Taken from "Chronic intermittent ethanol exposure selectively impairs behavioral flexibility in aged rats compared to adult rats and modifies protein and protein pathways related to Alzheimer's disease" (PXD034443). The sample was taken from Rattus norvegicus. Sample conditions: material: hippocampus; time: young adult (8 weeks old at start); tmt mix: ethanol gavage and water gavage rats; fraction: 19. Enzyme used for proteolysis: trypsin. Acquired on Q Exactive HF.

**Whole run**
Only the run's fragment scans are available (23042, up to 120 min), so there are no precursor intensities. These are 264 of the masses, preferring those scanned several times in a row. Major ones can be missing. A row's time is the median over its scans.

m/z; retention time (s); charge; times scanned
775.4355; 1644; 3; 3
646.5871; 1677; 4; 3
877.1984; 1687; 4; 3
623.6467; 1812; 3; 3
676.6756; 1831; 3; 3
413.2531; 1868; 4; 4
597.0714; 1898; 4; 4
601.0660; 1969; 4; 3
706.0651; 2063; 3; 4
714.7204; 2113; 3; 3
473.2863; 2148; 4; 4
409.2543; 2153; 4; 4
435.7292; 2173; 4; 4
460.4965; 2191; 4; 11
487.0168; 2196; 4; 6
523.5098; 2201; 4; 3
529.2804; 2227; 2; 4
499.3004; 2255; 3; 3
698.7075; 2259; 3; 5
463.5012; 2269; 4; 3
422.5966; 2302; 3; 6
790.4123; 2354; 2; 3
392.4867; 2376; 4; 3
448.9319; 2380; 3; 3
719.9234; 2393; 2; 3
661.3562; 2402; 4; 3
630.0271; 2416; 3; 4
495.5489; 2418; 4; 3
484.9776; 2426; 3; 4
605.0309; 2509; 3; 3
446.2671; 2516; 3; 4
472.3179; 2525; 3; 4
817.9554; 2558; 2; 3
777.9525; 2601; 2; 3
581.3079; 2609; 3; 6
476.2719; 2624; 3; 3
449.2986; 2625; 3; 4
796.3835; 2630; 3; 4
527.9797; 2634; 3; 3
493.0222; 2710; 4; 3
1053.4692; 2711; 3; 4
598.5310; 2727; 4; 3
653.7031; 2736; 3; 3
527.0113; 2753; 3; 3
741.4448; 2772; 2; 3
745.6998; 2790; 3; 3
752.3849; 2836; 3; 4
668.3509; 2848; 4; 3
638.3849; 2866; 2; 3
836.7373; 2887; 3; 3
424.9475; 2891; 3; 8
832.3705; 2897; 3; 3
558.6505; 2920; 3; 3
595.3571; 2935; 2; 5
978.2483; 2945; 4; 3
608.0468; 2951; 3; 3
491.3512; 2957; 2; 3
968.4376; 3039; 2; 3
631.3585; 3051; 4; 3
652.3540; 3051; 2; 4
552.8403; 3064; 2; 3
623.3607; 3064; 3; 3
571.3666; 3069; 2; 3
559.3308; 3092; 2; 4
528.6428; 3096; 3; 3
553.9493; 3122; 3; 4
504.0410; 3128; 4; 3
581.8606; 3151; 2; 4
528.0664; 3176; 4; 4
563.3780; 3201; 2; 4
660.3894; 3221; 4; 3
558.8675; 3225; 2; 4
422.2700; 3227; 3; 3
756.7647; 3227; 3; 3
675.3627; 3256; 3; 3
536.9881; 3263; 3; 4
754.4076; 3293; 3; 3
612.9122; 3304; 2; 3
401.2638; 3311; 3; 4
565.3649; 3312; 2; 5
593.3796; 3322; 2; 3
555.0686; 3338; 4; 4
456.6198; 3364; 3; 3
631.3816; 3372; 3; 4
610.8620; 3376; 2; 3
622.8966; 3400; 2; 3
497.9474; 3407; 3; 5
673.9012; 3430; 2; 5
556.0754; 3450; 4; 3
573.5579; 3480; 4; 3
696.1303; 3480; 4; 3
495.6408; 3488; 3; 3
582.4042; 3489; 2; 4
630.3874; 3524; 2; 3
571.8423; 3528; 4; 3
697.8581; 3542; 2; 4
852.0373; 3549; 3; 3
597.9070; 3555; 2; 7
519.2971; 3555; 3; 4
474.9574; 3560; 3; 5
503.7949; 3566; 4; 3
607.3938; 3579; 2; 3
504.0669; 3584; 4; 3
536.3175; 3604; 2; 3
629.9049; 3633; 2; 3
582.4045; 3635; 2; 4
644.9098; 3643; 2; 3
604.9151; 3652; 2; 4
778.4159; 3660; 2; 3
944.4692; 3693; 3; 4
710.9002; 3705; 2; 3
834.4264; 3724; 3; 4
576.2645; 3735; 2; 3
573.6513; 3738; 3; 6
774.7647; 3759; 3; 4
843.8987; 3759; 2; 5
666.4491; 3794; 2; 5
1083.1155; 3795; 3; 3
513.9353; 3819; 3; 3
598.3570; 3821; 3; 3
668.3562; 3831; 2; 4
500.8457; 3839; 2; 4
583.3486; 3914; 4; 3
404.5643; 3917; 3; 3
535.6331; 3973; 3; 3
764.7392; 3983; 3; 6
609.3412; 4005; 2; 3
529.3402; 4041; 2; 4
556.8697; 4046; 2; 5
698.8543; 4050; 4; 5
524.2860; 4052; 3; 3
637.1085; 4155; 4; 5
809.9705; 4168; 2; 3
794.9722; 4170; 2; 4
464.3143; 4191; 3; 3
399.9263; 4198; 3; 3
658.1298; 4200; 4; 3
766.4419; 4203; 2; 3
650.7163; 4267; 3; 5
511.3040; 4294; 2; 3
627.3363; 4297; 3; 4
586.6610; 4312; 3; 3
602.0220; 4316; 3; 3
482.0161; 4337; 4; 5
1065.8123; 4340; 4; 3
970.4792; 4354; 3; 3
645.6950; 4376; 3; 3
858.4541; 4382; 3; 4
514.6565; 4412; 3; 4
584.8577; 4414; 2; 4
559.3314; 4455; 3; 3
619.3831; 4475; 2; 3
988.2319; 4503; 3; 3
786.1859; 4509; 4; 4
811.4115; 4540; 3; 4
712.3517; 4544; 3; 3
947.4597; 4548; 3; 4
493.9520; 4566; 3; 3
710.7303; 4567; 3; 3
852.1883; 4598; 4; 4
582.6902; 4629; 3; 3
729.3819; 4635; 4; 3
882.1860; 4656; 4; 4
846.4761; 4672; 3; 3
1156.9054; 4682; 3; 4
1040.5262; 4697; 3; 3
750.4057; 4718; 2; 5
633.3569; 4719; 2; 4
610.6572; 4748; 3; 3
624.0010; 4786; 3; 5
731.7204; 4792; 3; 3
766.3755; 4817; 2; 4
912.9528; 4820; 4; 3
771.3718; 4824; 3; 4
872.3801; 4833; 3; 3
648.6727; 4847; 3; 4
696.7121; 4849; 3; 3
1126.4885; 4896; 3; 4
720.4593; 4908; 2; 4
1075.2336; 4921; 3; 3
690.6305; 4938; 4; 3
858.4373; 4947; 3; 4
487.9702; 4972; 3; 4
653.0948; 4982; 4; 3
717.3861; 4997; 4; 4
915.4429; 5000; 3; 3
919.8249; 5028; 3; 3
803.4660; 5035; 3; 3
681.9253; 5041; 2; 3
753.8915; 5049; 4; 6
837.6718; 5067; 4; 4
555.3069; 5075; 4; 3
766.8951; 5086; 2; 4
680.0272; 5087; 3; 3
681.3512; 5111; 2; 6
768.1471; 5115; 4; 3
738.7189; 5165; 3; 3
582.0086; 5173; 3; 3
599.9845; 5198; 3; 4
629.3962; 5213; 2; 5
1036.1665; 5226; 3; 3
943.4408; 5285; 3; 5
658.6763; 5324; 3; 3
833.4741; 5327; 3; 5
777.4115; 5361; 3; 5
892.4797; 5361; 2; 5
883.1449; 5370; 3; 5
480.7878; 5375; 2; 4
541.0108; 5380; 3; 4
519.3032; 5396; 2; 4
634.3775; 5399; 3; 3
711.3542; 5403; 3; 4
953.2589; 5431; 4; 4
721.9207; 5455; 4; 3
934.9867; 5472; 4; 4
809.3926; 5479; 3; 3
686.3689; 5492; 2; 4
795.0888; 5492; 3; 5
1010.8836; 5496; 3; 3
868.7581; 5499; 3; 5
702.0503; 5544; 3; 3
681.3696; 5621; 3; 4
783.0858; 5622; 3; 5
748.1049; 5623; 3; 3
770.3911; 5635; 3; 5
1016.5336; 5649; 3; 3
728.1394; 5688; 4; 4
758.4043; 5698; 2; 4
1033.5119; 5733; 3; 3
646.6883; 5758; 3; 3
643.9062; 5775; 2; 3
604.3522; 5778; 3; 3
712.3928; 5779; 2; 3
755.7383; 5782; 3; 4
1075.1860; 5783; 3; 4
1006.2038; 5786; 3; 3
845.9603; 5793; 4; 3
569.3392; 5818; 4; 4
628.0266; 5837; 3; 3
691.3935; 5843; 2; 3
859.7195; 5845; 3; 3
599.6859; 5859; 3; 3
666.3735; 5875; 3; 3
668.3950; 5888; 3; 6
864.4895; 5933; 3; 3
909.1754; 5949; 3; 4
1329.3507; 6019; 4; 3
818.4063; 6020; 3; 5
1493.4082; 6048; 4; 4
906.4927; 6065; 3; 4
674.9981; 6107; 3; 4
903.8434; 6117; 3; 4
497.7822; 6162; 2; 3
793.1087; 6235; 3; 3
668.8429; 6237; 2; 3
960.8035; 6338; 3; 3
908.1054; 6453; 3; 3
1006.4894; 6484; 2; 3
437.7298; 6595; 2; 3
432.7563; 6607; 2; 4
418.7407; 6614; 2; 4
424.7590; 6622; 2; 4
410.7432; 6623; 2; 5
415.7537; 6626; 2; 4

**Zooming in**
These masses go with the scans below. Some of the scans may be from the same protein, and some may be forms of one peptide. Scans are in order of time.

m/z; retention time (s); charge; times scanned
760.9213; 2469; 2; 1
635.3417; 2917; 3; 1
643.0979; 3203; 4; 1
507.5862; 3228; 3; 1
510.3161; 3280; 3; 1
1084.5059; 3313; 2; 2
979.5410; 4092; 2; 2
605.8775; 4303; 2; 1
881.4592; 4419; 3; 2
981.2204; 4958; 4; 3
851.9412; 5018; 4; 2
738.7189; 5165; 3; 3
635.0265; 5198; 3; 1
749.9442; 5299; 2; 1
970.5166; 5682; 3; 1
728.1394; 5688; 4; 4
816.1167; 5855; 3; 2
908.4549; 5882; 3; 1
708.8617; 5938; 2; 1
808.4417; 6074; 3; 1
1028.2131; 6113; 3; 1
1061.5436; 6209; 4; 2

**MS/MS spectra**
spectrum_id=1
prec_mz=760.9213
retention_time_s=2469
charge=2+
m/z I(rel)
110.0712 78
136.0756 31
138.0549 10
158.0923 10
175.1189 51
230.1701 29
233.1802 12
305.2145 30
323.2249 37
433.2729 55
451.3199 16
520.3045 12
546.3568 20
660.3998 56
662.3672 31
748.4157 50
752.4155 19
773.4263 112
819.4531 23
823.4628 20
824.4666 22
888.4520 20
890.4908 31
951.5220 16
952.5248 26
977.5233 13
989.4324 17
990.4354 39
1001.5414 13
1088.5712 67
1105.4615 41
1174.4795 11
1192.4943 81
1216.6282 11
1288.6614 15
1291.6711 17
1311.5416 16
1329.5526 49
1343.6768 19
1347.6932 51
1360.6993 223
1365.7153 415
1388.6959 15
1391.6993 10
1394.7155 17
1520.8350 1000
First choice: [TMTpro]-QSLDAASQQLR, 99%
Source protein: Mitotic arrest deficient 1 like 1 (Mad1l1, A0A8I6A596)
Annotation:
ion	m/z
y1 +R	175.12
y7	773.43
y8 +D	888.45
y9 +L	1001.54
y10 +S	1088.57
b1 +[TMTpro]-Q	433.27
b2 +S	520.30
b4 +LD	748.42
b5 +A	819.45
b6 +A	890.49
b7 +S	977.52
y1-NH3	158.09
p	1520.84
tag ion	305.21
Likely interfering peptide: [TMTpro]-QLNYQHSDGSYSTFGDR, 3+, precursor 760.36. Ions: b2 546.36, b3 660.40, b4 823.46, b5 951.52, y9 989.43

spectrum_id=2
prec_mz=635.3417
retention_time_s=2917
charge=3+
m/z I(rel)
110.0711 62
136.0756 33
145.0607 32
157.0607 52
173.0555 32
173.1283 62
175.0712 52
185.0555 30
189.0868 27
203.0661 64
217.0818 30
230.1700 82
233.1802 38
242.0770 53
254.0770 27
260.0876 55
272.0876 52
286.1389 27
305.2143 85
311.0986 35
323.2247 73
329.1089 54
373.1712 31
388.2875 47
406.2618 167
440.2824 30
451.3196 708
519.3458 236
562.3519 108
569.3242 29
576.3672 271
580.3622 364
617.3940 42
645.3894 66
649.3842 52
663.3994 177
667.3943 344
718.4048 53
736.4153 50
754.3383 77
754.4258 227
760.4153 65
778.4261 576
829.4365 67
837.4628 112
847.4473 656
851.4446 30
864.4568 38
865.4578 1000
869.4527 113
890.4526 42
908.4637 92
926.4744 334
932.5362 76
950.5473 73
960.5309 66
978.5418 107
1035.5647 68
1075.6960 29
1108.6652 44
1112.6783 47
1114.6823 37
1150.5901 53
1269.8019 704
First choice: [TMTpro]-TLGSDSIGDSSEK[TMTpro], 99%
Source protein: Splicing regulator ARVCF (Arvcf, B4F7F3)
Annotation:
ion	m/z
y1 +K[TMTpro]	451.32
y2 +E	580.36
y3 +S	667.39
y4 +S	754.43
y5 +D	869.45
y6 +G	926.47
b1 +[TMTpro]-T	406.26
b2 +L	519.35
b3 +G	576.37
b4 +S	663.40
b5 +D	778.43
b6 +S	865.46
b7 +I	978.54
b8 +G	1035.56
b9 +D	1150.59
y2-H2O	562.35
y3-H2O	649.38
y4-H2O	736.42
y5-H2O	851.44
y6-H2O	908.46
b4-H2O	645.39
b5-H2O	760.42
b6-H2O	847.45
b7-H2O	960.53
a6	837.46
a7	950.55
int(GS)	145.06
int(SS-H2O)	157.06
int(GD)	173.06
int(SS)	175.07
int(SD-H2O)	185.06
int(SE-CO)	189.09
int(SD)	203.07
int(SE)	217.08
int(GSD-H2O)	242.08
int(GSD)	260.09
int(IGD)	286.14
int(LGSD)	373.17
tag ion	305.21

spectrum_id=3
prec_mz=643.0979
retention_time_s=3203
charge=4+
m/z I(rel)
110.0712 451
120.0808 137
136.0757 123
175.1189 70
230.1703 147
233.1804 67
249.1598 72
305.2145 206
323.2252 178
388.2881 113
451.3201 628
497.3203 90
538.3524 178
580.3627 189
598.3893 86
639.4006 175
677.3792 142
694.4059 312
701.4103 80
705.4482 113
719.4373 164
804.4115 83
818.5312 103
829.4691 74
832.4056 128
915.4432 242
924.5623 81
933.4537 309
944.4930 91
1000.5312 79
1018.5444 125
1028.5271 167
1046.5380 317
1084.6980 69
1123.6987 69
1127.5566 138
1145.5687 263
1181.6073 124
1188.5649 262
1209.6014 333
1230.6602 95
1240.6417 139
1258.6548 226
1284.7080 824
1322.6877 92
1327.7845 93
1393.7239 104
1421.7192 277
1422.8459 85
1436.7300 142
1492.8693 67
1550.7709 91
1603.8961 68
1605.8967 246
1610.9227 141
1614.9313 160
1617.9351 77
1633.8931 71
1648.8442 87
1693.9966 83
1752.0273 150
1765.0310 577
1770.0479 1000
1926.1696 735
First choice: [Acetyl]-AVPETRPNHTIYINNLNEK[TMTpro], 90%
Source protein: U1 small nuclear ribonucleoprotein A (Snrpa, A0A9K3Y6T2)
Annotation:
ion	m/z
y1 +K[TMTpro]	451.32
y2 +E	580.36
y3 +N	694.41
y14³⁺	677.38
b10	1145.57
b11 +I	1258.65
b12 +Y	1421.72
b14 +IN	1648.84
y6-NH3	1018.54
b10-H2O	1127.56
b11-H2O	1240.64
a11	1230.66
a12	1393.72
immonium H	110.07
immonium Y	136.08
tag ion	305.21

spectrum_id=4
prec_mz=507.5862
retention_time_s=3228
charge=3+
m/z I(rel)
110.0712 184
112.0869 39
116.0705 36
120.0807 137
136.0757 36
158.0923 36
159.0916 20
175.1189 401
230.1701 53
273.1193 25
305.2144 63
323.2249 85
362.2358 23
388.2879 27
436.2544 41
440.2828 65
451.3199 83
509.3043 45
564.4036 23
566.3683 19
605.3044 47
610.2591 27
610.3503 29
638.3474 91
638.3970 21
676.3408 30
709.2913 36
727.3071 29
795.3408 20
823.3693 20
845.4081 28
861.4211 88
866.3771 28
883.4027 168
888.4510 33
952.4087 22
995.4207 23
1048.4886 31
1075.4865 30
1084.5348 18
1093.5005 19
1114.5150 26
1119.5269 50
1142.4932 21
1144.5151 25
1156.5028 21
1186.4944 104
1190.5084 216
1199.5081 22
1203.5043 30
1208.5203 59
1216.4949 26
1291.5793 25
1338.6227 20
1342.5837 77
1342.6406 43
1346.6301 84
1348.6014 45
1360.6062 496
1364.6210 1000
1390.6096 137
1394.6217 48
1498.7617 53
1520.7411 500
First choice: [TMTpro]-GFEANAPAFDR, carrying a sodium ion in place of a proton (+21.982 Da) at an undetermined site, 90%
Source protein: Synaptojanin-1 (Synj1, Q62910)
Annotation:
ion	m/z
y1 +R	175.12
y5	605.30
y6 +A	676.34
y8 +AN	861.42
b1 +[TMTpro]-G	362.24
b2 +F	509.30
b5 +E[Cation:Na]AN	845.41
b8 +APA	1084.53
b10 +FD	1346.63
y1-NH3	158.09
y2-NH3	273.12
y9-NH3	995.42
y10-NH3	1142.49
p	1520.74
immonium R-NH3	112.09
immonium F	120.08
tag ion	305.21

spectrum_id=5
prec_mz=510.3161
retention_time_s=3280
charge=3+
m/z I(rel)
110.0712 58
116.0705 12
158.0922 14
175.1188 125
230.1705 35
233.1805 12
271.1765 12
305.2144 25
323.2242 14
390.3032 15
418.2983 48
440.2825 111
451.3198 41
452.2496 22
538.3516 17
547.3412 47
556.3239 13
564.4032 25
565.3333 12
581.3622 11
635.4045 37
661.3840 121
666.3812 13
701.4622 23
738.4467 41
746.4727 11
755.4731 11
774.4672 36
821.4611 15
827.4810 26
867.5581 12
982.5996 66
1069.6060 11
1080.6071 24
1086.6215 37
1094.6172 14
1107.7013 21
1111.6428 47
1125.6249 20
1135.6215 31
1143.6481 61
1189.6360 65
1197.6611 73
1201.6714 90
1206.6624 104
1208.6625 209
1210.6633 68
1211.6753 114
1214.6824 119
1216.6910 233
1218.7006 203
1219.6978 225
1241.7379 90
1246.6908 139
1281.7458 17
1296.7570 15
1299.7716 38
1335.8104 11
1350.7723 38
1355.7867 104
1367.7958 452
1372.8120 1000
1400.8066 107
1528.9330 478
First choice: [TMTpro]-LEDK[TMTpro]FLR, 90%
Source protein: Glutathione S-transferase theta-2 (Gstt2, P30713)
Annotation:
ion	m/z
y1 +R	175.12
y5	982.60
y6 +E	1111.64
y6²⁺	556.32
b1 +[TMTpro]-L	418.30
b2 +E	547.34
b5 +DK[TMTpro]F	1241.74
y1-NH3	158.09
y2-NH3	271.18
y6-NH3	1094.62
a1	390.30
p	1528.93
tag ion	305.21

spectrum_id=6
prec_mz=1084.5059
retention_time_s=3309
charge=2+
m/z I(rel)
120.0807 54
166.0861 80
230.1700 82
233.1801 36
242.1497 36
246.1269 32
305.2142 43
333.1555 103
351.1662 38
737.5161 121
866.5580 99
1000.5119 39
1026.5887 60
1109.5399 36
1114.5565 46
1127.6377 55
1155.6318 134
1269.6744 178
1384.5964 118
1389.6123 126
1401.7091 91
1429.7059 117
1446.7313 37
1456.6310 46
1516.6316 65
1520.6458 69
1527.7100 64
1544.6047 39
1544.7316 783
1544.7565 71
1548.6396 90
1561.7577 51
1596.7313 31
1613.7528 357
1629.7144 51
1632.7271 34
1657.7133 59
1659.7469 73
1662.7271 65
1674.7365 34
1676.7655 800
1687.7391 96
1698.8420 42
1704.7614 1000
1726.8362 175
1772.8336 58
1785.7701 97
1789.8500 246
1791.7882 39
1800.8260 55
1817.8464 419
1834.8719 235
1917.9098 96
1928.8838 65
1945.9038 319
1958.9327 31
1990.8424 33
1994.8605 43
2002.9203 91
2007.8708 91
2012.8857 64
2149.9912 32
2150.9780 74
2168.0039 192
First choice: [TMTpro]-K[TMTpro]EC[Carbamidomethyl]ENC[Carbamidomethyl]DC[Carbamidomethyl]LQGF, 99%
Source protein: Tubulin beta-3 chain (Tubb3, Q4QRB4)
Annotation:
ion	m/z
y1 +F	166.09
y3 +QG	351.17
b1 +[TMTpro]-K[TMTpro]	737.52
b2 +E	866.56
b3 +C[Carbamidomethyl]	1026.59
b4 +E	1155.63
b5 +N	1269.67
b6 +C[Carbamidomethyl]	1429.71
b7 +D	1544.73
b8 +C[Carbamidomethyl]	1704.76
b9 +L	1817.85
b10 +Q	1945.90
b11 +G	2002.92
y3-H2O	333.16
b7-NH3	1527.71
b8-NH3	1687.74
b9-NH3	1800.83
b10-NH3	1928.88
a4	1127.64
a6	1401.71
a8	1676.77
a9	1789.85
a10	1917.91
p	2168.00
int(LQ)	242.15
immonium F	120.08
tag ion	305.21

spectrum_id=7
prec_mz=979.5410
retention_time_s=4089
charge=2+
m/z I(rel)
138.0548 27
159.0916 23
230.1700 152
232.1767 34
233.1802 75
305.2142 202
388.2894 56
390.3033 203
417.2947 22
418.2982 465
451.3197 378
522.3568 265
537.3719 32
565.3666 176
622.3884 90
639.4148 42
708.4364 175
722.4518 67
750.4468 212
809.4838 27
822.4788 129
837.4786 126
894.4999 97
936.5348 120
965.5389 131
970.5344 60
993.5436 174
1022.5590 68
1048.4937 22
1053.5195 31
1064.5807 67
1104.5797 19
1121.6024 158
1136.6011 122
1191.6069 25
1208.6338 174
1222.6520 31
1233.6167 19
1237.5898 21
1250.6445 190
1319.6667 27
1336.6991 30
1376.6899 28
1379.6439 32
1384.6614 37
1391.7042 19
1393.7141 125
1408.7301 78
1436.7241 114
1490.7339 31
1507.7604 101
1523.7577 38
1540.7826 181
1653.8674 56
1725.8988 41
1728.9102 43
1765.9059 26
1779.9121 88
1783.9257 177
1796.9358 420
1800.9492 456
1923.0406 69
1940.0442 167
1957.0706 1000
First choice: [TMTpro]-IFGQSGAGNNWAK[TMTpro], 99%
Source protein: Tubulin beta-3 chain (Tubb3, Q4QRB4)
Annotation:
ion	m/z
y1 +K[TMTpro]	451.32
y2 +A	522.36
y3 +W	708.44
y4 +N	822.48
y6 +GN	993.54
y7 +A	1064.58
y8 +G	1121.60
y9 +S	1208.63
y10 +Q	1336.70
y11 +G	1393.71
y12 +F	1540.78
b1 +[TMTpro]-I	418.30
b2 +F	565.37
b3 +G	622.39
b4 +Q	750.45
b5 +S	837.48
b6 +G	894.50
b7 +A	965.54
b8 +G	1022.56
b9 +N	1136.60
b10 +N	1250.64
b11 +W	1436.72
b12 +A	1507.76
y8-NH3	1104.58
y9-NH3	1191.61
y10-NH3	1319.67
y11-NH3	1376.69
y12-NH3	1523.76
b10-NH3	1233.62
b12-NH3	1490.73
a1	390.30
a2	537.37
a4	722.45
a5	809.48
a10	1222.65
a11	1408.73
p-H2O²⁺	970.53
immonium W	159.09
tag ion	305.21

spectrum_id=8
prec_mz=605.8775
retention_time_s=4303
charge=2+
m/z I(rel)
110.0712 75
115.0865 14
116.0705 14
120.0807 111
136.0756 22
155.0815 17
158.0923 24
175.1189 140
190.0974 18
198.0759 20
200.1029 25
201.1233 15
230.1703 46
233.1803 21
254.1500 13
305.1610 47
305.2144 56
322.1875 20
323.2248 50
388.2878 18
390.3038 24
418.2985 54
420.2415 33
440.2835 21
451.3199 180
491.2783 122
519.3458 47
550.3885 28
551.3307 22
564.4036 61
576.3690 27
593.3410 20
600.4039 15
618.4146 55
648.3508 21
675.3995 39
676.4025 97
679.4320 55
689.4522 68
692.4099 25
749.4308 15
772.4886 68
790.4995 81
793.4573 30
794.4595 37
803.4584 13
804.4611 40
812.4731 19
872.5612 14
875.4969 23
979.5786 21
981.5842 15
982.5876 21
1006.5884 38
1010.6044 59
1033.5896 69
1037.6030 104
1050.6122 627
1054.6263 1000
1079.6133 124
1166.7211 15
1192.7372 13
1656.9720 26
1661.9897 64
First choice: [TMTpro]-LTVATVFR, 99%
Source protein: Tubulin beta-3 chain (Tubb3, Q4QRB4)
Annotation:
ion	m/z
y1 +R	175.12
y2 +F	322.19
y5 +ATV	593.34
y6 +V	692.41
y7 +T	793.46
b1 +[TMTpro]-L	418.30
b2 +T	519.35
b3 +V	618.41
b4 +A	689.45
b5 +T	790.50
y1-NH3	158.09
y2-NH3	305.16
b3-H2O	600.40
b5-H2O	772.49
a1	390.30
immonium F	120.08
tag ion	305.21

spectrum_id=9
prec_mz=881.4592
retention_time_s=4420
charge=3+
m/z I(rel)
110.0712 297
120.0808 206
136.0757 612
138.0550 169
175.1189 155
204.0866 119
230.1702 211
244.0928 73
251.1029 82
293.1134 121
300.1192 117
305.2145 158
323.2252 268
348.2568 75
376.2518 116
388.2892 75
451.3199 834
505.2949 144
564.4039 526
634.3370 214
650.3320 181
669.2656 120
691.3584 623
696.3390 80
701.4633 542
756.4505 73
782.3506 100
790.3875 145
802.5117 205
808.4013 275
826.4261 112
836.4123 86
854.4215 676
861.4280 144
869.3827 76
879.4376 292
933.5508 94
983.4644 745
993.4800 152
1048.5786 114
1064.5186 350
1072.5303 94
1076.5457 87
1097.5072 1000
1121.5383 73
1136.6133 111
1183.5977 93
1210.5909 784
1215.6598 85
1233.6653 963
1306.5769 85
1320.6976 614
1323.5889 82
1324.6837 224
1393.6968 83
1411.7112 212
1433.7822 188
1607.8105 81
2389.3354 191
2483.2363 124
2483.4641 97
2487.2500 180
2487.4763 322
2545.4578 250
First choice: [TMTpro]-AEEGYENLLSPSDMTHIK[TMTpro], 99%
Source protein: Alpha-2-macroglobulin receptor-associated protein (Lrpap1, Q99068)
Annotation:
ion	m/z
y1 +K[TMTpro]	451.32
y2 +I	564.40
y3 +H	701.46
y4 +T	802.51
y5 +M	933.55
y6 +D	1048.58
b1 +[TMTpro]-A	376.25
b2 +E	505.29
b3 +E	634.34
b4 +G	691.36
b5 +Y	854.42
b6 +E	983.46
b7 +N	1097.51
b8 +L	1210.59
b5-H2O	836.41
a1	348.26
a5	826.43
int(EN)	244.09
int(YE)	293.11
int(PSD)	300.12
int(PSDMTH)	669.27
immonium H	110.07
immonium Y	136.08
tag ion	305.21

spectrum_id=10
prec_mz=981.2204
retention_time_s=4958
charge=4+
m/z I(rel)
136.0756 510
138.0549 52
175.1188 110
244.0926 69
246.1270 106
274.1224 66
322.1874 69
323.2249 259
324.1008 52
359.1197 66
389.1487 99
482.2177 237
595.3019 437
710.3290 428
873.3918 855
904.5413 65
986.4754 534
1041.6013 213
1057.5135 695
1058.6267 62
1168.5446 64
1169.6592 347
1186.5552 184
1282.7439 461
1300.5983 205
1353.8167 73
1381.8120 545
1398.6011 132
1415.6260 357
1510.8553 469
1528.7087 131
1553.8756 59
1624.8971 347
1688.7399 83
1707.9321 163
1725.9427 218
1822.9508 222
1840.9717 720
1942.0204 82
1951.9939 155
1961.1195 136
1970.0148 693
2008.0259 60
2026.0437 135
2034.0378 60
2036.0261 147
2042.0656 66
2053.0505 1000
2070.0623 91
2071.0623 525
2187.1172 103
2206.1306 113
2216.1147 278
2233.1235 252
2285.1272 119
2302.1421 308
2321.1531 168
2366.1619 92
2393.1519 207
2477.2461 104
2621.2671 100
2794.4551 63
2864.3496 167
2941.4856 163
First choice: [TMTpro]-NATLSIHQLVENTDETYC[Carbamidomethyl]IDNEALYDIC[Carbamidomethyl]FR, 99%
Source protein: Tubulin beta-3 chain (Tubb3, Q4QRB4)
Annotation:
ion	m/z
y1 +R	175.12
y2 +F	322.19
y3 +C[Carbamidomethyl]	482.22
y4 +I	595.30
y5 +D	710.33
y6 +Y	873.39
y7 +L	986.48
y8 +A	1057.51
y9 +E	1186.56
y10 +N	1300.60
y11 +D	1415.63
y12 +I	1528.71
y13 +C[Carbamidomethyl]	1688.74
y29³⁺	1168.54
b6	904.54
b7 +H	1041.60
b8 +Q	1169.66
b9 +L	1282.74
b10 +V	1381.81
b11 +E	1510.86
b12 +N	1624.90
b13 +T	1725.94
b14 +D	1840.97
b15 +E	1970.01
b16 +T	2071.06
y11-NH3	1398.60
b13-H2O	1707.93
b14-H2O	1822.95
b15-H2O	1951.99
b16-H2O	2053.05
b17-H2O	2216.11
a10	1353.82
a15	1942.02
int(EN)	244.09
int(C[Carbamidomethyl]I-CO)	246.13
int(C[Carbamidomethyl]I)	274.12
int(YC[Carbamidomethyl])	324.10
int(DNE)	359.12
int(C[Carbamidomethyl]ID)	389.15
immonium Y	136.08

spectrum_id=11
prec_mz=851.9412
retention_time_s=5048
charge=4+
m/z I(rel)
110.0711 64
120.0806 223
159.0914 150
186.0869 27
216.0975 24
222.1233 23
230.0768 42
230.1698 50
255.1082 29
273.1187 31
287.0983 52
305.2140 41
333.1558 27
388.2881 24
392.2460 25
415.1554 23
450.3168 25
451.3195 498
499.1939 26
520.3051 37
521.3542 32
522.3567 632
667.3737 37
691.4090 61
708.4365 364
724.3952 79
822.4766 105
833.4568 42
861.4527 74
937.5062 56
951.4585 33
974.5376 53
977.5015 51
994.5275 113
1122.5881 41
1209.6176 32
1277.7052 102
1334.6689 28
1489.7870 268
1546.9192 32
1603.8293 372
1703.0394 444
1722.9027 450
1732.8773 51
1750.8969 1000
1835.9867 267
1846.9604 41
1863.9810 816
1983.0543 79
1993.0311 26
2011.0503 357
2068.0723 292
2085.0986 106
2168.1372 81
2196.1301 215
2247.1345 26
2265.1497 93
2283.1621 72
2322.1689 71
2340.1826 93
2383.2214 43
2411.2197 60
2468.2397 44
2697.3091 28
Against scan 7, the neutral mass is about 1446.67 Da heavier. Shared peaks include that scan's y1, y2, y3 and y4. Shifted by that mass: that scan's b10 to 2697.31 (b23 here).
First choice: [TMTpro]-SGAFGHLFRPDNFIFGQSGAGN[Deamidated]NWAK[TMTpro], 65%; or [TMTpro]-SGAFGHLFRPDNFIFGQSGAGNN[Deamidated]WAK[TMTpro], 30%
Positional isomers that this scan does not fully resolve.
Source protein: Tubulin beta-3 chain (Tubb3, Q4QRB4)
Annotation for the first candidate:
ion	m/z
y1 +K[TMTpro]	451.32
y2 +A	522.36
y3 +W	708.44
y4 +N	822.48
y5 +N[Deamidated]	937.51
y6 +G	994.53
y8 +GA	1122.59
y9 +S	1209.62
b1 +[TMTpro]-S	392.25
b3 +GA	520.31
b4 +F	667.37
b5 +G	724.40
b6 +H	861.45
b7 +L	974.54
b9 +FR	1277.71
b11 +PD	1489.79
b12 +N	1603.83
b13 +F	1750.90
b14 +I	1863.98
b15 +F	2011.05
b16 +G	2068.07
b17 +Q	2196.13
b18 +S	2283.16
b19 +G	2340.18
b20 +A	2411.22
b21 +G	2468.24
b23 +N[Deamidated]N	2697.31
y3-NH3	691.41
y6-NH3	977.50
b13-H2O	1732.88
b14-NH3	1846.96
b15-H2O	1993.03
b18-H2O	2265.15
b19-H2O	2322.17
a6	833.46
a13	1722.90
a14	1835.99
a15	1983.05
a17	2168.14
a20	2383.22
int(GQ)	186.09
int(QS)	216.10
int(DN)	230.08
int(GQS-H2O)	255.11
int(GQS)	273.12
int(GN[Deamidated]N)	287.10
int(FGQ)	333.16
immonium H	110.07
immonium F	120.08
immonium W	159.09
tag ion	305.21

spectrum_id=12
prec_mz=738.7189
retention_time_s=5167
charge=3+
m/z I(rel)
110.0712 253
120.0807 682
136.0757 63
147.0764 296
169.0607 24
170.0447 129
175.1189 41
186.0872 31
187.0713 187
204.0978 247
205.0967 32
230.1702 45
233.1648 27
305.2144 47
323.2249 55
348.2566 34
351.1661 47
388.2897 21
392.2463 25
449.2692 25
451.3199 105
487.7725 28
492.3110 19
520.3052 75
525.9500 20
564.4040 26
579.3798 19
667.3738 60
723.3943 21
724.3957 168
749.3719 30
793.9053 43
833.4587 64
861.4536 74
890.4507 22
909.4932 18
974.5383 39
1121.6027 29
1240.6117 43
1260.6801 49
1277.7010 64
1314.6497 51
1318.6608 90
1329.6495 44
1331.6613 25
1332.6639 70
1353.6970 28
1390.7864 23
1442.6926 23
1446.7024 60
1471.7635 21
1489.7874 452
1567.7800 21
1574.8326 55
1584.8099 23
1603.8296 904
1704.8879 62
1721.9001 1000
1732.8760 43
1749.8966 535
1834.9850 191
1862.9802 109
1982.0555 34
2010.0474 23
First choice: [TMTpro]-SGAFGHLFRPDNFIFGQ, 99%
Source protein: Tubulin beta-3 chain (Tubb3, Q4QRB4)
Annotation:
ion	m/z
y1 +Q	147.08
y2 +G	204.10
y3 +F	351.17
y10	1240.61
y11 +L	1353.70
b1 +[TMTpro]-S	392.25
b2 +G	449.27
b3 +A	520.31
b4 +F	667.37
b5 +G	724.40
b6 +H	861.45
b7 +L	974.54
b7²⁺	487.77
b8 +F	1121.60
b9 +R	1277.70
b11 +PD	1489.79
b12 +N	1603.83
y2-H2O	186.09
y2-NH3	187.07
b9-NH3	1260.68
b11-H2O	1471.76
b12-NH3²⁺	793.91
b13-H2O	1732.88
a3	492.31
a6	833.46
int(FG)	205.10
immonium H	110.07
immonium F	120.08
tag ion	305.21

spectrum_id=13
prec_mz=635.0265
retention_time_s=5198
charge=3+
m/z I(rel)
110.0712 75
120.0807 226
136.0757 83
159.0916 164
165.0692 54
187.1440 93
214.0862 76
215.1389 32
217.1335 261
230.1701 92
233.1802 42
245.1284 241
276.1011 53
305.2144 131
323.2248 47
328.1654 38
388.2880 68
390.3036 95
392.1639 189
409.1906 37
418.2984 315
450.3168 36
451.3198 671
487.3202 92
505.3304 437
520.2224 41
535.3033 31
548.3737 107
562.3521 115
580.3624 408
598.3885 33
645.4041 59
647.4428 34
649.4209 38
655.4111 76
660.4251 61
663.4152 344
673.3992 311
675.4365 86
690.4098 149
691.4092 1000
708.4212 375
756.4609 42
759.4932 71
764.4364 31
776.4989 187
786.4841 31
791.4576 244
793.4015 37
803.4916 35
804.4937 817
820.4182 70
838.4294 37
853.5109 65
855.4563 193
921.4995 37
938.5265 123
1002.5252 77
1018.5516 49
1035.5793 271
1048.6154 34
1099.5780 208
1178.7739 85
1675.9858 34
First choice: [TMTpro]-ISWIPFM[Oxidation]QEK[TMTpro], 99%
Source protein: Protein O-GlcNAcase (Oga, Q8VIJ5)
Annotation:
ion	m/z
y1 +K[TMTpro]	451.32
y2 +E	580.36
y3 +Q	708.42
y4 +M[Oxidation]	855.46
y5 +F	1002.53
y6 +P	1099.58
b1 +[TMTpro]-I	418.30
b2 +S	505.33
b3 +W	691.41
b4 +I	804.49
b6 +PF	1048.62
y2-H2O	562.35
y3-H2O	690.41
y4-CH4SO	791.46
y4-NH3	838.43
y5-CH4SO	938.53
y6-CH4SO	1035.58
b2-H2O	487.32
b3-H2O	673.40
b4-H2O	786.48
a1	390.30
a3	663.42
a4	776.50
int(PF-CO)	217.13
int(PF)	245.13
int(M[Oxidation]Q)	276.10
int(PFM[Oxidation])	392.16
int(PFM[Oxidation]Q)	520.22
immonium F	120.08
immonium W	159.09
tag ion	305.21

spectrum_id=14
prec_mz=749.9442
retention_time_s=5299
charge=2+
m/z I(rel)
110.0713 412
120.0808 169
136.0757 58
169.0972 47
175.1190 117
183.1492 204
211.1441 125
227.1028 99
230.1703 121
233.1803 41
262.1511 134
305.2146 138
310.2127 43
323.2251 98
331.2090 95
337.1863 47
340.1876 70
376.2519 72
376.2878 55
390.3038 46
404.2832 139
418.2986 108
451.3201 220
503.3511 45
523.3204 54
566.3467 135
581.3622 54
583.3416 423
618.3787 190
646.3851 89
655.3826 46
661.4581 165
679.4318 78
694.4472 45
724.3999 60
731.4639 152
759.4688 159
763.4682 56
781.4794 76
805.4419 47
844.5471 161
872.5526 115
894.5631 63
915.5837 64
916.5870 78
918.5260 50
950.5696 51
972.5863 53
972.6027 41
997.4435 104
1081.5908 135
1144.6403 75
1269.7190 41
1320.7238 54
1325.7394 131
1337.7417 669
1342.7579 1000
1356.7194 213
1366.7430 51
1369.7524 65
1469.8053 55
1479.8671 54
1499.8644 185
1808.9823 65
First choice: [TMTpro]-LYLSLLTESR, 90%
Source protein: Splicing regulator ARVCF (Arvcf, B4F7F3)
Annotation:
ion	m/z
y1 +R	175.12
y2 +S	262.15
y7	805.44
y8 +L	918.53
y9 +Y	1081.59
b1 +[TMTpro]-L	418.30
b2 +Y	581.36
b3 +L	694.45
b4 +S	781.48
b5 +L	894.56
b4-H2O	763.47
a1	390.30
immonium Y	136.08
tag ion	305.21

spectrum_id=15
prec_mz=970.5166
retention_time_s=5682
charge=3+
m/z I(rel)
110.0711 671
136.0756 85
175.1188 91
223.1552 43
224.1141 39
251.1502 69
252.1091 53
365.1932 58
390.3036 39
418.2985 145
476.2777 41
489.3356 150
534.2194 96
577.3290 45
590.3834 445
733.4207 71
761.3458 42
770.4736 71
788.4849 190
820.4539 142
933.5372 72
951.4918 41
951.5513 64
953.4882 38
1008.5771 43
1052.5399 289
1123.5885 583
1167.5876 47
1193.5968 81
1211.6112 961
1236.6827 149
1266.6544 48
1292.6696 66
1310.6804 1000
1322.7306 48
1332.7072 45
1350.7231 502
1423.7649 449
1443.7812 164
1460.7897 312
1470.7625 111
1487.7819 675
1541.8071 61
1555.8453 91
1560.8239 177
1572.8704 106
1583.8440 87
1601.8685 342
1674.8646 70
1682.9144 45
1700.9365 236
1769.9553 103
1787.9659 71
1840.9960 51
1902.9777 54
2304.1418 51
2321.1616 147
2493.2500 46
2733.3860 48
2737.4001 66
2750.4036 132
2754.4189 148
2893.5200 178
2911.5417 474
First choice: [TMTpro]-LATPTYGDLNHLVSATMSGVTTSLR, 99%
Source protein: Tubulin beta-3 chain (Tubb3, Q4QRB4)
Annotation:
ion	m/z
y1 +R	175.12
y4 +TSL	476.28
y5 +T	577.33
y7 +GV	733.42
y8 +S	820.45
y9 +M	951.49
y10 +T	1052.54
b1 +[TMTpro]-L	418.30
b2 +A	489.34
b3 +T	590.38
b5 +PT	788.48
b6 +Y	951.55
b7 +G	1008.58
b8 +D	1123.59
b9 +L	1236.68
b10 +N	1350.72
b11 +H	1487.78
y15-H2O	1541.81
b5-H2O	770.47
b6-H2O	933.54
b10-H2O	1332.71
b11-NH3	1470.76
b12-NH3	1583.84
b13-NH3	1682.91
a1	390.30
a10	1322.73
int(HL-CO)	223.16
int(NH-CO)	224.11
int(HL)	251.15
int(NH)	252.11
int(LNH)	365.19
int(PTYGD)	534.22
immonium H	110.07
immonium Y	136.08

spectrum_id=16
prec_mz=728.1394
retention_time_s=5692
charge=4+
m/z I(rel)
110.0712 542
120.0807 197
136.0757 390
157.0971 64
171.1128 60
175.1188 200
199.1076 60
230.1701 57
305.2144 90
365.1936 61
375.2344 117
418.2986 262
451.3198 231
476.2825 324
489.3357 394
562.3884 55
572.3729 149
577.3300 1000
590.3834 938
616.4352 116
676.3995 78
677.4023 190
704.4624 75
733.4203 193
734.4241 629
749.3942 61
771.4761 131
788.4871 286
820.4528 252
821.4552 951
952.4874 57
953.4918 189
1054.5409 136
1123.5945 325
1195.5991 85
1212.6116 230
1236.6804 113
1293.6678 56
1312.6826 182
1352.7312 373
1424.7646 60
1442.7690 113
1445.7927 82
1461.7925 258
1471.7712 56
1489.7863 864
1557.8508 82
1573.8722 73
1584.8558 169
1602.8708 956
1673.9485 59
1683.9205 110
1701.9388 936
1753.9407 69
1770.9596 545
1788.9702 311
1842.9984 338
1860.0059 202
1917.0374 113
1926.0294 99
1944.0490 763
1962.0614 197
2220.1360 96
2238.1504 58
Same neutral mass as scan 15, at another charge and at about the same time. The peaks in common include scan 15's b5, b8, b9, y1, y4, y5, y7 and y8.
First choice: [TMTpro]-LATPTYGDLNHLVSATMSGVTTSLR, 99%
Source protein: Tubulin beta-3 chain (Tubb3, Q4QRB4)
Annotation:
ion	m/z
y1 +R	175.12
y3 +SL	375.23
y4 +T	476.28
y5 +T	577.33
y6 +V	676.40
y7 +G	733.42
y8 +S	820.45
b1 +[TMTpro]-L	418.30
b2 +A	489.34
b3 +T	590.38
b5 +PT	788.49
b8 +YGD	1123.59
b9 +L	1236.68
b3-H2O	572.37
a3	562.39
int(LNH)	365.19
immonium H	110.07
immonium Y	136.08
tag ion	305.21

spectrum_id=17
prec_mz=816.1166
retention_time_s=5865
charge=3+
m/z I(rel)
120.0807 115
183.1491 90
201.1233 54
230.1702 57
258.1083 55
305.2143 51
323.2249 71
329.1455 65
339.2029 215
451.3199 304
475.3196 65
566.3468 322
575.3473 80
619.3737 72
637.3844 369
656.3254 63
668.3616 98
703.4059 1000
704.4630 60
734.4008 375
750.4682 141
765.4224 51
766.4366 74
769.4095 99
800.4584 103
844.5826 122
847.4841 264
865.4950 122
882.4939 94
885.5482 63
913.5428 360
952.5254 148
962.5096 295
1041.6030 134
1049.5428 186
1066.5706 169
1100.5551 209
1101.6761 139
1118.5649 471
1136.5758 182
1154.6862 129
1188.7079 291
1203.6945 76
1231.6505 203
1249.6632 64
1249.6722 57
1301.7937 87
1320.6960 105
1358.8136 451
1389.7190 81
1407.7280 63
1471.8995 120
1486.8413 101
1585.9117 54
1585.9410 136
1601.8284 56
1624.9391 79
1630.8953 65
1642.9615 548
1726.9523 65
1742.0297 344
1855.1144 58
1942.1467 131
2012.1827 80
First choice: QEAIDVLLLGNTLNSDLADK[TMTpro], 99%
Source protein: Synaptojanin-1 (Synj1, Q62910)
Annotation:
ion	m/z
y1 +K[TMTpro]	451.32
y2 +D	566.35
y3 +A	637.38
y4 +L	750.47
y5 +D	865.50
y6 +S	952.53
y7 +N	1066.57
b2 +QE	258.11
b3 +A	329.15
b6 +IDV	656.33
b7 +L	769.41
b8 +L	882.49
y3-H2O	619.37
y5-H2O	847.48
y7-NH3	1049.54
b12-H2O	1249.67
tag ion	305.21

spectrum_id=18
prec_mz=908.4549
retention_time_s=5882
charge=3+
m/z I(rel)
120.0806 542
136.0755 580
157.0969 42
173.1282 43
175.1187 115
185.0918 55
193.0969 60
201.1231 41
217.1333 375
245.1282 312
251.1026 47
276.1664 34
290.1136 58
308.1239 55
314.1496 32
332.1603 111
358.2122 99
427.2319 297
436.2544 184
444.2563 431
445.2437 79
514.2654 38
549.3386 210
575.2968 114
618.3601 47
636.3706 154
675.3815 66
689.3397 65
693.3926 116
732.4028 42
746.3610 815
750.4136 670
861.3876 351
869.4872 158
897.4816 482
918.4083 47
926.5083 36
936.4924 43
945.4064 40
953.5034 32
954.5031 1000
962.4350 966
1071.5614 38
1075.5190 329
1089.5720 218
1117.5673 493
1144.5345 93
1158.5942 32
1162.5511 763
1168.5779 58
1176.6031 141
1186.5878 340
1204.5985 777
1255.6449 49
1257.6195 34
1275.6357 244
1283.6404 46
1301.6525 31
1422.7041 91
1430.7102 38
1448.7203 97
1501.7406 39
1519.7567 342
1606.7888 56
First choice: [TMTpro]-MLSGGFGYSPFLSITDGNMPATR, 99%
Source protein: Myeloid leukemia factor 2 (Mlf2, A0ABK0LWT5)
Annotation:
ion	m/z
y1 +R	175.12
y2 +T	276.17
y4 +PA	444.26
y5 +M	575.30
y6 +N	689.34
y7 +G	746.36
y8 +D	861.39
y9 +T	962.44
y10 +I	1075.52
y11 +S	1162.55
y12 +L	1275.64
y13 +F	1422.70
y14 +P	1519.76
y15 +S	1606.79
b1 +[TMTpro]-M	436.25
b2 +L	549.34
b3 +S	636.37
b4 +G	693.39
b5 +G	750.41
b6 +F	897.48
b7 +G	954.50
b8 +Y	1117.57
b9 +S	1204.60
b10 +P	1301.65
b11 +F	1448.72
y4-NH3	427.23
y9-NH3	945.41
y12-H2O	1257.62
y14-H2O	1501.74
b3-H2O	618.36
b4-H2O	675.38
b5-H2O	732.40
b7-H2O	936.49
b9-H2O	1186.59
b10-H2O	1283.64
b11-H2O	1430.71
a6	869.49
a7	926.51
a8	1089.57
a9	1176.60
int(SP-CO)	157.10
int(LS-CO)	173.13
int(SP)	185.09
int(LS)	201.12
int(PF-CO)	217.13
int(PF)	245.13
int(YS)	251.10
int(GYS-H2O)	290.11
int(GYS)	308.12
int(SPF-H2O)	314.15
int(SPF)	332.16
int(PFL)	358.21
int(SPFL)	445.24
immonium F	120.08
immonium Y	136.08

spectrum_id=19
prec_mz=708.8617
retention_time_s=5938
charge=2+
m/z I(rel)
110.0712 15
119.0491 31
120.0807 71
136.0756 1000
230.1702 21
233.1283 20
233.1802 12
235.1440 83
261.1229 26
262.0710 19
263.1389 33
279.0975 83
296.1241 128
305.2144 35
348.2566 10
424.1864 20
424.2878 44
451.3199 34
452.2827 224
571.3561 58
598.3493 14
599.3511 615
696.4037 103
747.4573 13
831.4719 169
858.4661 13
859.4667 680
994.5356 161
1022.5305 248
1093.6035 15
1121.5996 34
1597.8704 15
First choice: [TMTpro]-FFPYYVYN, 99%
Source protein: Proteasome subunit beta type-1 (Psmb1, P18421)
Annotation:
ion	m/z
y2 +YN	296.12
b1 +[TMTpro]-F	452.28
b2 +F	599.35
b3 +P	696.40
b4 +Y	859.47
b5 +Y	1022.53
b6 +V	1121.60
y2-NH3	279.10
a1	424.29
a2	571.36
a4	831.47
a5	994.54
a6	1093.60
int(PY-CO)	233.13
int(YV-CO)	235.14
int(PY)	261.12
int(YV)	263.14
int(PYY)	424.19
immonium F	120.08
immonium Y	136.08
tag ion	305.21

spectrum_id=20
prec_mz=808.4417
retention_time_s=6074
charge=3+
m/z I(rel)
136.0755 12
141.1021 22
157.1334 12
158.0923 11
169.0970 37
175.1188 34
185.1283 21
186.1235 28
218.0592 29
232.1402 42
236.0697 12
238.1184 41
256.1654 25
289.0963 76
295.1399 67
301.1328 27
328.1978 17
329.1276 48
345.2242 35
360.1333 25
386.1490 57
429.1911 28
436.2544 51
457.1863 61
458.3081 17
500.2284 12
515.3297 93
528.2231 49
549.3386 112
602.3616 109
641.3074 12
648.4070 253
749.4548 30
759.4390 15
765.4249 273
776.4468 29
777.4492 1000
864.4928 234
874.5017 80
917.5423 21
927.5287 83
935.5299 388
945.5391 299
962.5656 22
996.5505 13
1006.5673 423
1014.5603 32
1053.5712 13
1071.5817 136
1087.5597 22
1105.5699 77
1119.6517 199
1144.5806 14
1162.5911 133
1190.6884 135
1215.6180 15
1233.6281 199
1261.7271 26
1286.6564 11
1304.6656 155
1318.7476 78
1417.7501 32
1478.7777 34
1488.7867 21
First choice: [TMTpro]-MLVEPAC[Carbamidomethyl]GAALAAVYSGILGR, 99%
Source protein: Serine dehydratase-like (Sdsl, A0A6N3IN21)
Annotation:
ion	m/z
y1 +R	175.12
y2 +G	232.14
y3 +L	345.22
y4 +I	458.31
y5 +G	515.33
y6 +S	602.36
y7 +Y	765.42
y8 +V	864.49
y9 +A	935.53
y10 +A	1006.57
y11 +L	1119.65
y12 +A	1190.69
y13 +A	1261.73
y14 +G	1318.75
y15 +C[Carbamidomethyl]	1478.78
b1 +[TMTpro]-M	436.25
b2 +L	549.34
b3 +V	648.41
b4 +E	777.45
b5 +P	874.50
b6 +A	945.54
b7 +C[Carbamidomethyl]	1105.57
b8 +G	1162.59
b9 +A	1233.63
b10 +A	1304.67
b11 +L	1417.75
b12 +A	1488.79
y1-NH3	158.09
y3-NH3	328.20
b4-H2O	759.44
b6-H2O	927.53
b7-H2O	1087.56
b8-H2O	1144.58
b9-H2O	1215.62
b10-H2O	1286.66
a4	749.45
a6	917.54
int(PA-CO)	141.10
int(AL-CO)	157.13
int(PA)	169.10
int(AL)	185.13
int(C[Carbamidomethyl]G)	218.06
int(AAL)	256.17
int(AC[Carbamidomethyl]G)	289.10
int(PAC[Carbamidomethyl])	329.13
int(AC[Carbamidomethyl]GA)	360.13
int(PAC[Carbamidomethyl]G)	386.15
int(PAC[Carbamidomethyl]GA)	457.19
int(PAC[Carbamidomethyl]GAA)	528.22
immonium Y	136.08

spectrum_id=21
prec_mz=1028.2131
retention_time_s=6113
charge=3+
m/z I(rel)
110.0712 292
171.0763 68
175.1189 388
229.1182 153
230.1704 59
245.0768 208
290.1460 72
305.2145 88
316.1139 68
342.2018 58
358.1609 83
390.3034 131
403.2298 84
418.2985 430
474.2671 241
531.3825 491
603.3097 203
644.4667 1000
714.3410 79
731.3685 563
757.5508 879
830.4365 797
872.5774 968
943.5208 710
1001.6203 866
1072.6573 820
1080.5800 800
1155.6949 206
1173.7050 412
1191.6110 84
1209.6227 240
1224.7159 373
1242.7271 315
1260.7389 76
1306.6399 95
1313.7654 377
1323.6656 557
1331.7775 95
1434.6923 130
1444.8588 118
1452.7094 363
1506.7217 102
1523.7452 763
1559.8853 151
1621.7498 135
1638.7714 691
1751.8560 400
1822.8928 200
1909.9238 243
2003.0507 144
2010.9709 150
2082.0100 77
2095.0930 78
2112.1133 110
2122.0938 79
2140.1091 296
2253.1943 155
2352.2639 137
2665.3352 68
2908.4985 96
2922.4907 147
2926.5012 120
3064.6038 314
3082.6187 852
First choice: [TMTpro]-ILLLDEATSALDAENEHLVQEALDR, 99%
Source protein: ATP-binding cassette sub-family B member 10, mitochondrial (Abcb10, Q5FVL8)
Annotation:
ion	m/z
y1 +R	175.12
y2 +D	290.15
y3 +L	403.23
y4 +A	474.27
y5 +E	603.31
y6 +Q	731.37
y7 +V	830.44
y8 +L	943.52
y9 +H	1080.58
y10 +E	1209.62
y11 +N	1323.67
y12 +E	1452.71
y13 +A	1523.75
y14 +D	1638.77
y15 +L	1751.86
y16 +A	1822.89
y17 +S	1909.92
y18 +T	2010.97
y19 +A	2082.01
y24	2665.34
b1 +[TMTpro]-I	418.30
b2 +L	531.38
b3 +L	644.47
b4 +L	757.55
b5 +D	872.58
b6 +E	1001.62
b7 +A	1072.66
b8 +T	1173.71
b9 +S	1260.74
b10 +A	1331.78
b11 +L	1444.86
b12 +D	1559.89
b16	2003.05
b17 +H	2140.11
b18 +L	2253.19
b19 +V	2352.26
b24	2908.50
y6-NH3	714.34
y10-H2O	1191.61
y11-NH3	1306.64
y12-H2O	1434.69
y13-NH3	1506.72
y14-NH3	1621.75
b8-H2O	1155.69
b9-H2O	1242.73
b10-H2O	1313.77
b17-H2O	2122.09
a1	390.30
a17	2112.11
p	3082.62
int(LD)	229.12
int(DE)	245.08
int(DEA)	316.11
int(LLD)	342.20
int(LDE)	358.16
immonium H	110.07
tag ion	305.21

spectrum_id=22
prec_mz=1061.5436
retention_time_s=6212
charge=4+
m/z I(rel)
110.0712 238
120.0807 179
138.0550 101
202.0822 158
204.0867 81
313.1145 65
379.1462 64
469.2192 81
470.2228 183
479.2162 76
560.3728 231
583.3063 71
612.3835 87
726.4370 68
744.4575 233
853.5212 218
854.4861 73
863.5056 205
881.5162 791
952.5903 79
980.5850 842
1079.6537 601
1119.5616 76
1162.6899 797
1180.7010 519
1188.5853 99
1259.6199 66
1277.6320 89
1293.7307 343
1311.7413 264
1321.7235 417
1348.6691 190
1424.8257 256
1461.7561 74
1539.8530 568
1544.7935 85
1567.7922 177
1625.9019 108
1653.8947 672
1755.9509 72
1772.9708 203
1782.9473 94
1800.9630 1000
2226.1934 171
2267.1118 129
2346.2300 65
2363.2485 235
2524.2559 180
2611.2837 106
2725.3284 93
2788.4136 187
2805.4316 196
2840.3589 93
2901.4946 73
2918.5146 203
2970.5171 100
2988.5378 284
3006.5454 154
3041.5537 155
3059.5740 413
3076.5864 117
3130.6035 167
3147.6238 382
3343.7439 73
First choice: [TMTpro]-AALPSHVVTMLDNFPTNLHPMSQLSAAITALNSESNF, 90%
Source protein: Citrate synthase, mitochondrial (Cs, Q8VHF5)
Annotation:
ion	m/z
b3 +[TMTpro]-AAL	560.37
b5 +PS	744.46
b6 +H	881.52
b7 +V	980.59
b8 +V	1079.65
b9 +T	1180.70
b10 +M	1311.74
b11 +L	1424.83
b12 +D	1539.85
b13 +N	1653.89
b14 +F	1800.96
b18	2226.19
b19 +H	2363.25
b25	3006.55
b6-H2O	863.51
b9-H2O	1162.69
b10-H2O	1293.73
b14-H2O	1782.95
b19-NH3	2346.23
b23-H2O	2788.41
b24-H2O	2901.49
b25-H2O	2988.54
b26-H2O	3059.57
b27-H2O	3130.60
a6	853.52
a7	952.59
a13	1625.90
a14	1772.97
int(NS)	202.08
immonium H	110.07
immonium F	120.08

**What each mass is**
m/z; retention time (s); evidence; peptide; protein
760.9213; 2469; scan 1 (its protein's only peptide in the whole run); [TMTpro]-QSLDAASQQLR; Mad1l1 (rests on one peptide)
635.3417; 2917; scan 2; [TMTpro]-TLGSDSIGDSSEK[TMTpro]; Arvcf
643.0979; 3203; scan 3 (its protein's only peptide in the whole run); [Acetyl]-AVPETRPNHTIYINNLNEK[TMTpro]; Snrpa (rests on one peptide)
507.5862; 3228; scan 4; [TMTpro]-GFEANAPAFDR and a sodium ion in place of a proton (+21.982 Da), position not fixed by the fragments; Synj1
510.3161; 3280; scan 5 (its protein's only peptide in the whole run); [TMTpro]-LEDK[TMTpro]FLR; Gstt2 (rests on one peptide)
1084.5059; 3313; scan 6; [TMTpro]-K[TMTpro]EC[Carbamidomethyl]ENC[Carbamidomethyl]DC[Carbamidomethyl]LQGF; Tubb3
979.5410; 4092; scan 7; [TMTpro]-IFGQSGAGNNWAK[TMTpro]; Tubb3
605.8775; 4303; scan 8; [TMTpro]-LTVATVFR; Tubb3
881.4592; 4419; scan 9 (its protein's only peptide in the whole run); [TMTpro]-AEEGYENLLSPSDMTHIK[TMTpro]; Lrpap1 (rests on one peptide)
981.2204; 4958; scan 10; [TMTpro]-NATLSIHQLVENTDETYC[Carbamidomethyl]IDNEALYDIC[Carbamidomethyl]FR; Tubb3
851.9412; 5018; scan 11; [TMTpro]-SGAFGHLFRPDNFIFGQSGAGN[Deamidated]NWAK[TMTpro] (site uncertain); Tubb3
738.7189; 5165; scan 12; [TMTpro]-SGAFGHLFRPDNFIFGQ; Tubb3
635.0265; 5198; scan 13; [TMTpro]-ISWIPFM[Oxidation]QEK[TMTpro]; Oga
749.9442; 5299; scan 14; [TMTpro]-LYLSLLTESR; Arvcf
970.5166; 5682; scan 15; [TMTpro]-LATPTYGDLNHLVSATMSGVTTSLR; Tubb3
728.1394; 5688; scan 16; [TMTpro]-LATPTYGDLNHLVSATMSGVTTSLR; Tubb3
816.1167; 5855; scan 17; QEAIDVLLLGNTLNSDLADK[TMTpro]; Synj1
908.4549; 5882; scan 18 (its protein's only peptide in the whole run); [TMTpro]-MLSGGFGYSPFLSITDGNMPATR; Mlf2 (rests on one peptide)
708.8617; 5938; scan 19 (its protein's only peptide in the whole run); [TMTpro]-FFPYYVYN; Psmb1 (rests on one peptide)
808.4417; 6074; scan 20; [TMTpro]-MLVEPAC[Carbamidomethyl]GAALAAVYSGILGR; Sdsl
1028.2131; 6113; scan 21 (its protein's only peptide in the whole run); [TMTpro]-ILLLDEATSALDAENEHLVQEALDR; Abcb10 (rests on one peptide)
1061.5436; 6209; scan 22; [TMTpro]-AALPSHVVTMLDNFPTNLHPMSQLSAAITALNSESNF; Cs

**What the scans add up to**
- Scans 2 and 14: 2 peptides of Splicing regulator ARVCF (Arvcf, B4F7F3). These scans cover residues 661-670 and 905-917 of its 973 residues.
- Scans 4 and 17: 2 peptides of Synaptojanin-1 (Synj1, Q62910). These scans cover residues 274-284 and 473-492 of its 1574 residues.
- Scans 6, 7, 8, 10, 11, 12, 15 and 16: 7 peptides of Tubulin beta-3 chain (Tubb3, Q4QRB4). These scans cover residues 78-103, 122-133, 184-213, 217-241 and 311-318 of its 450 residues.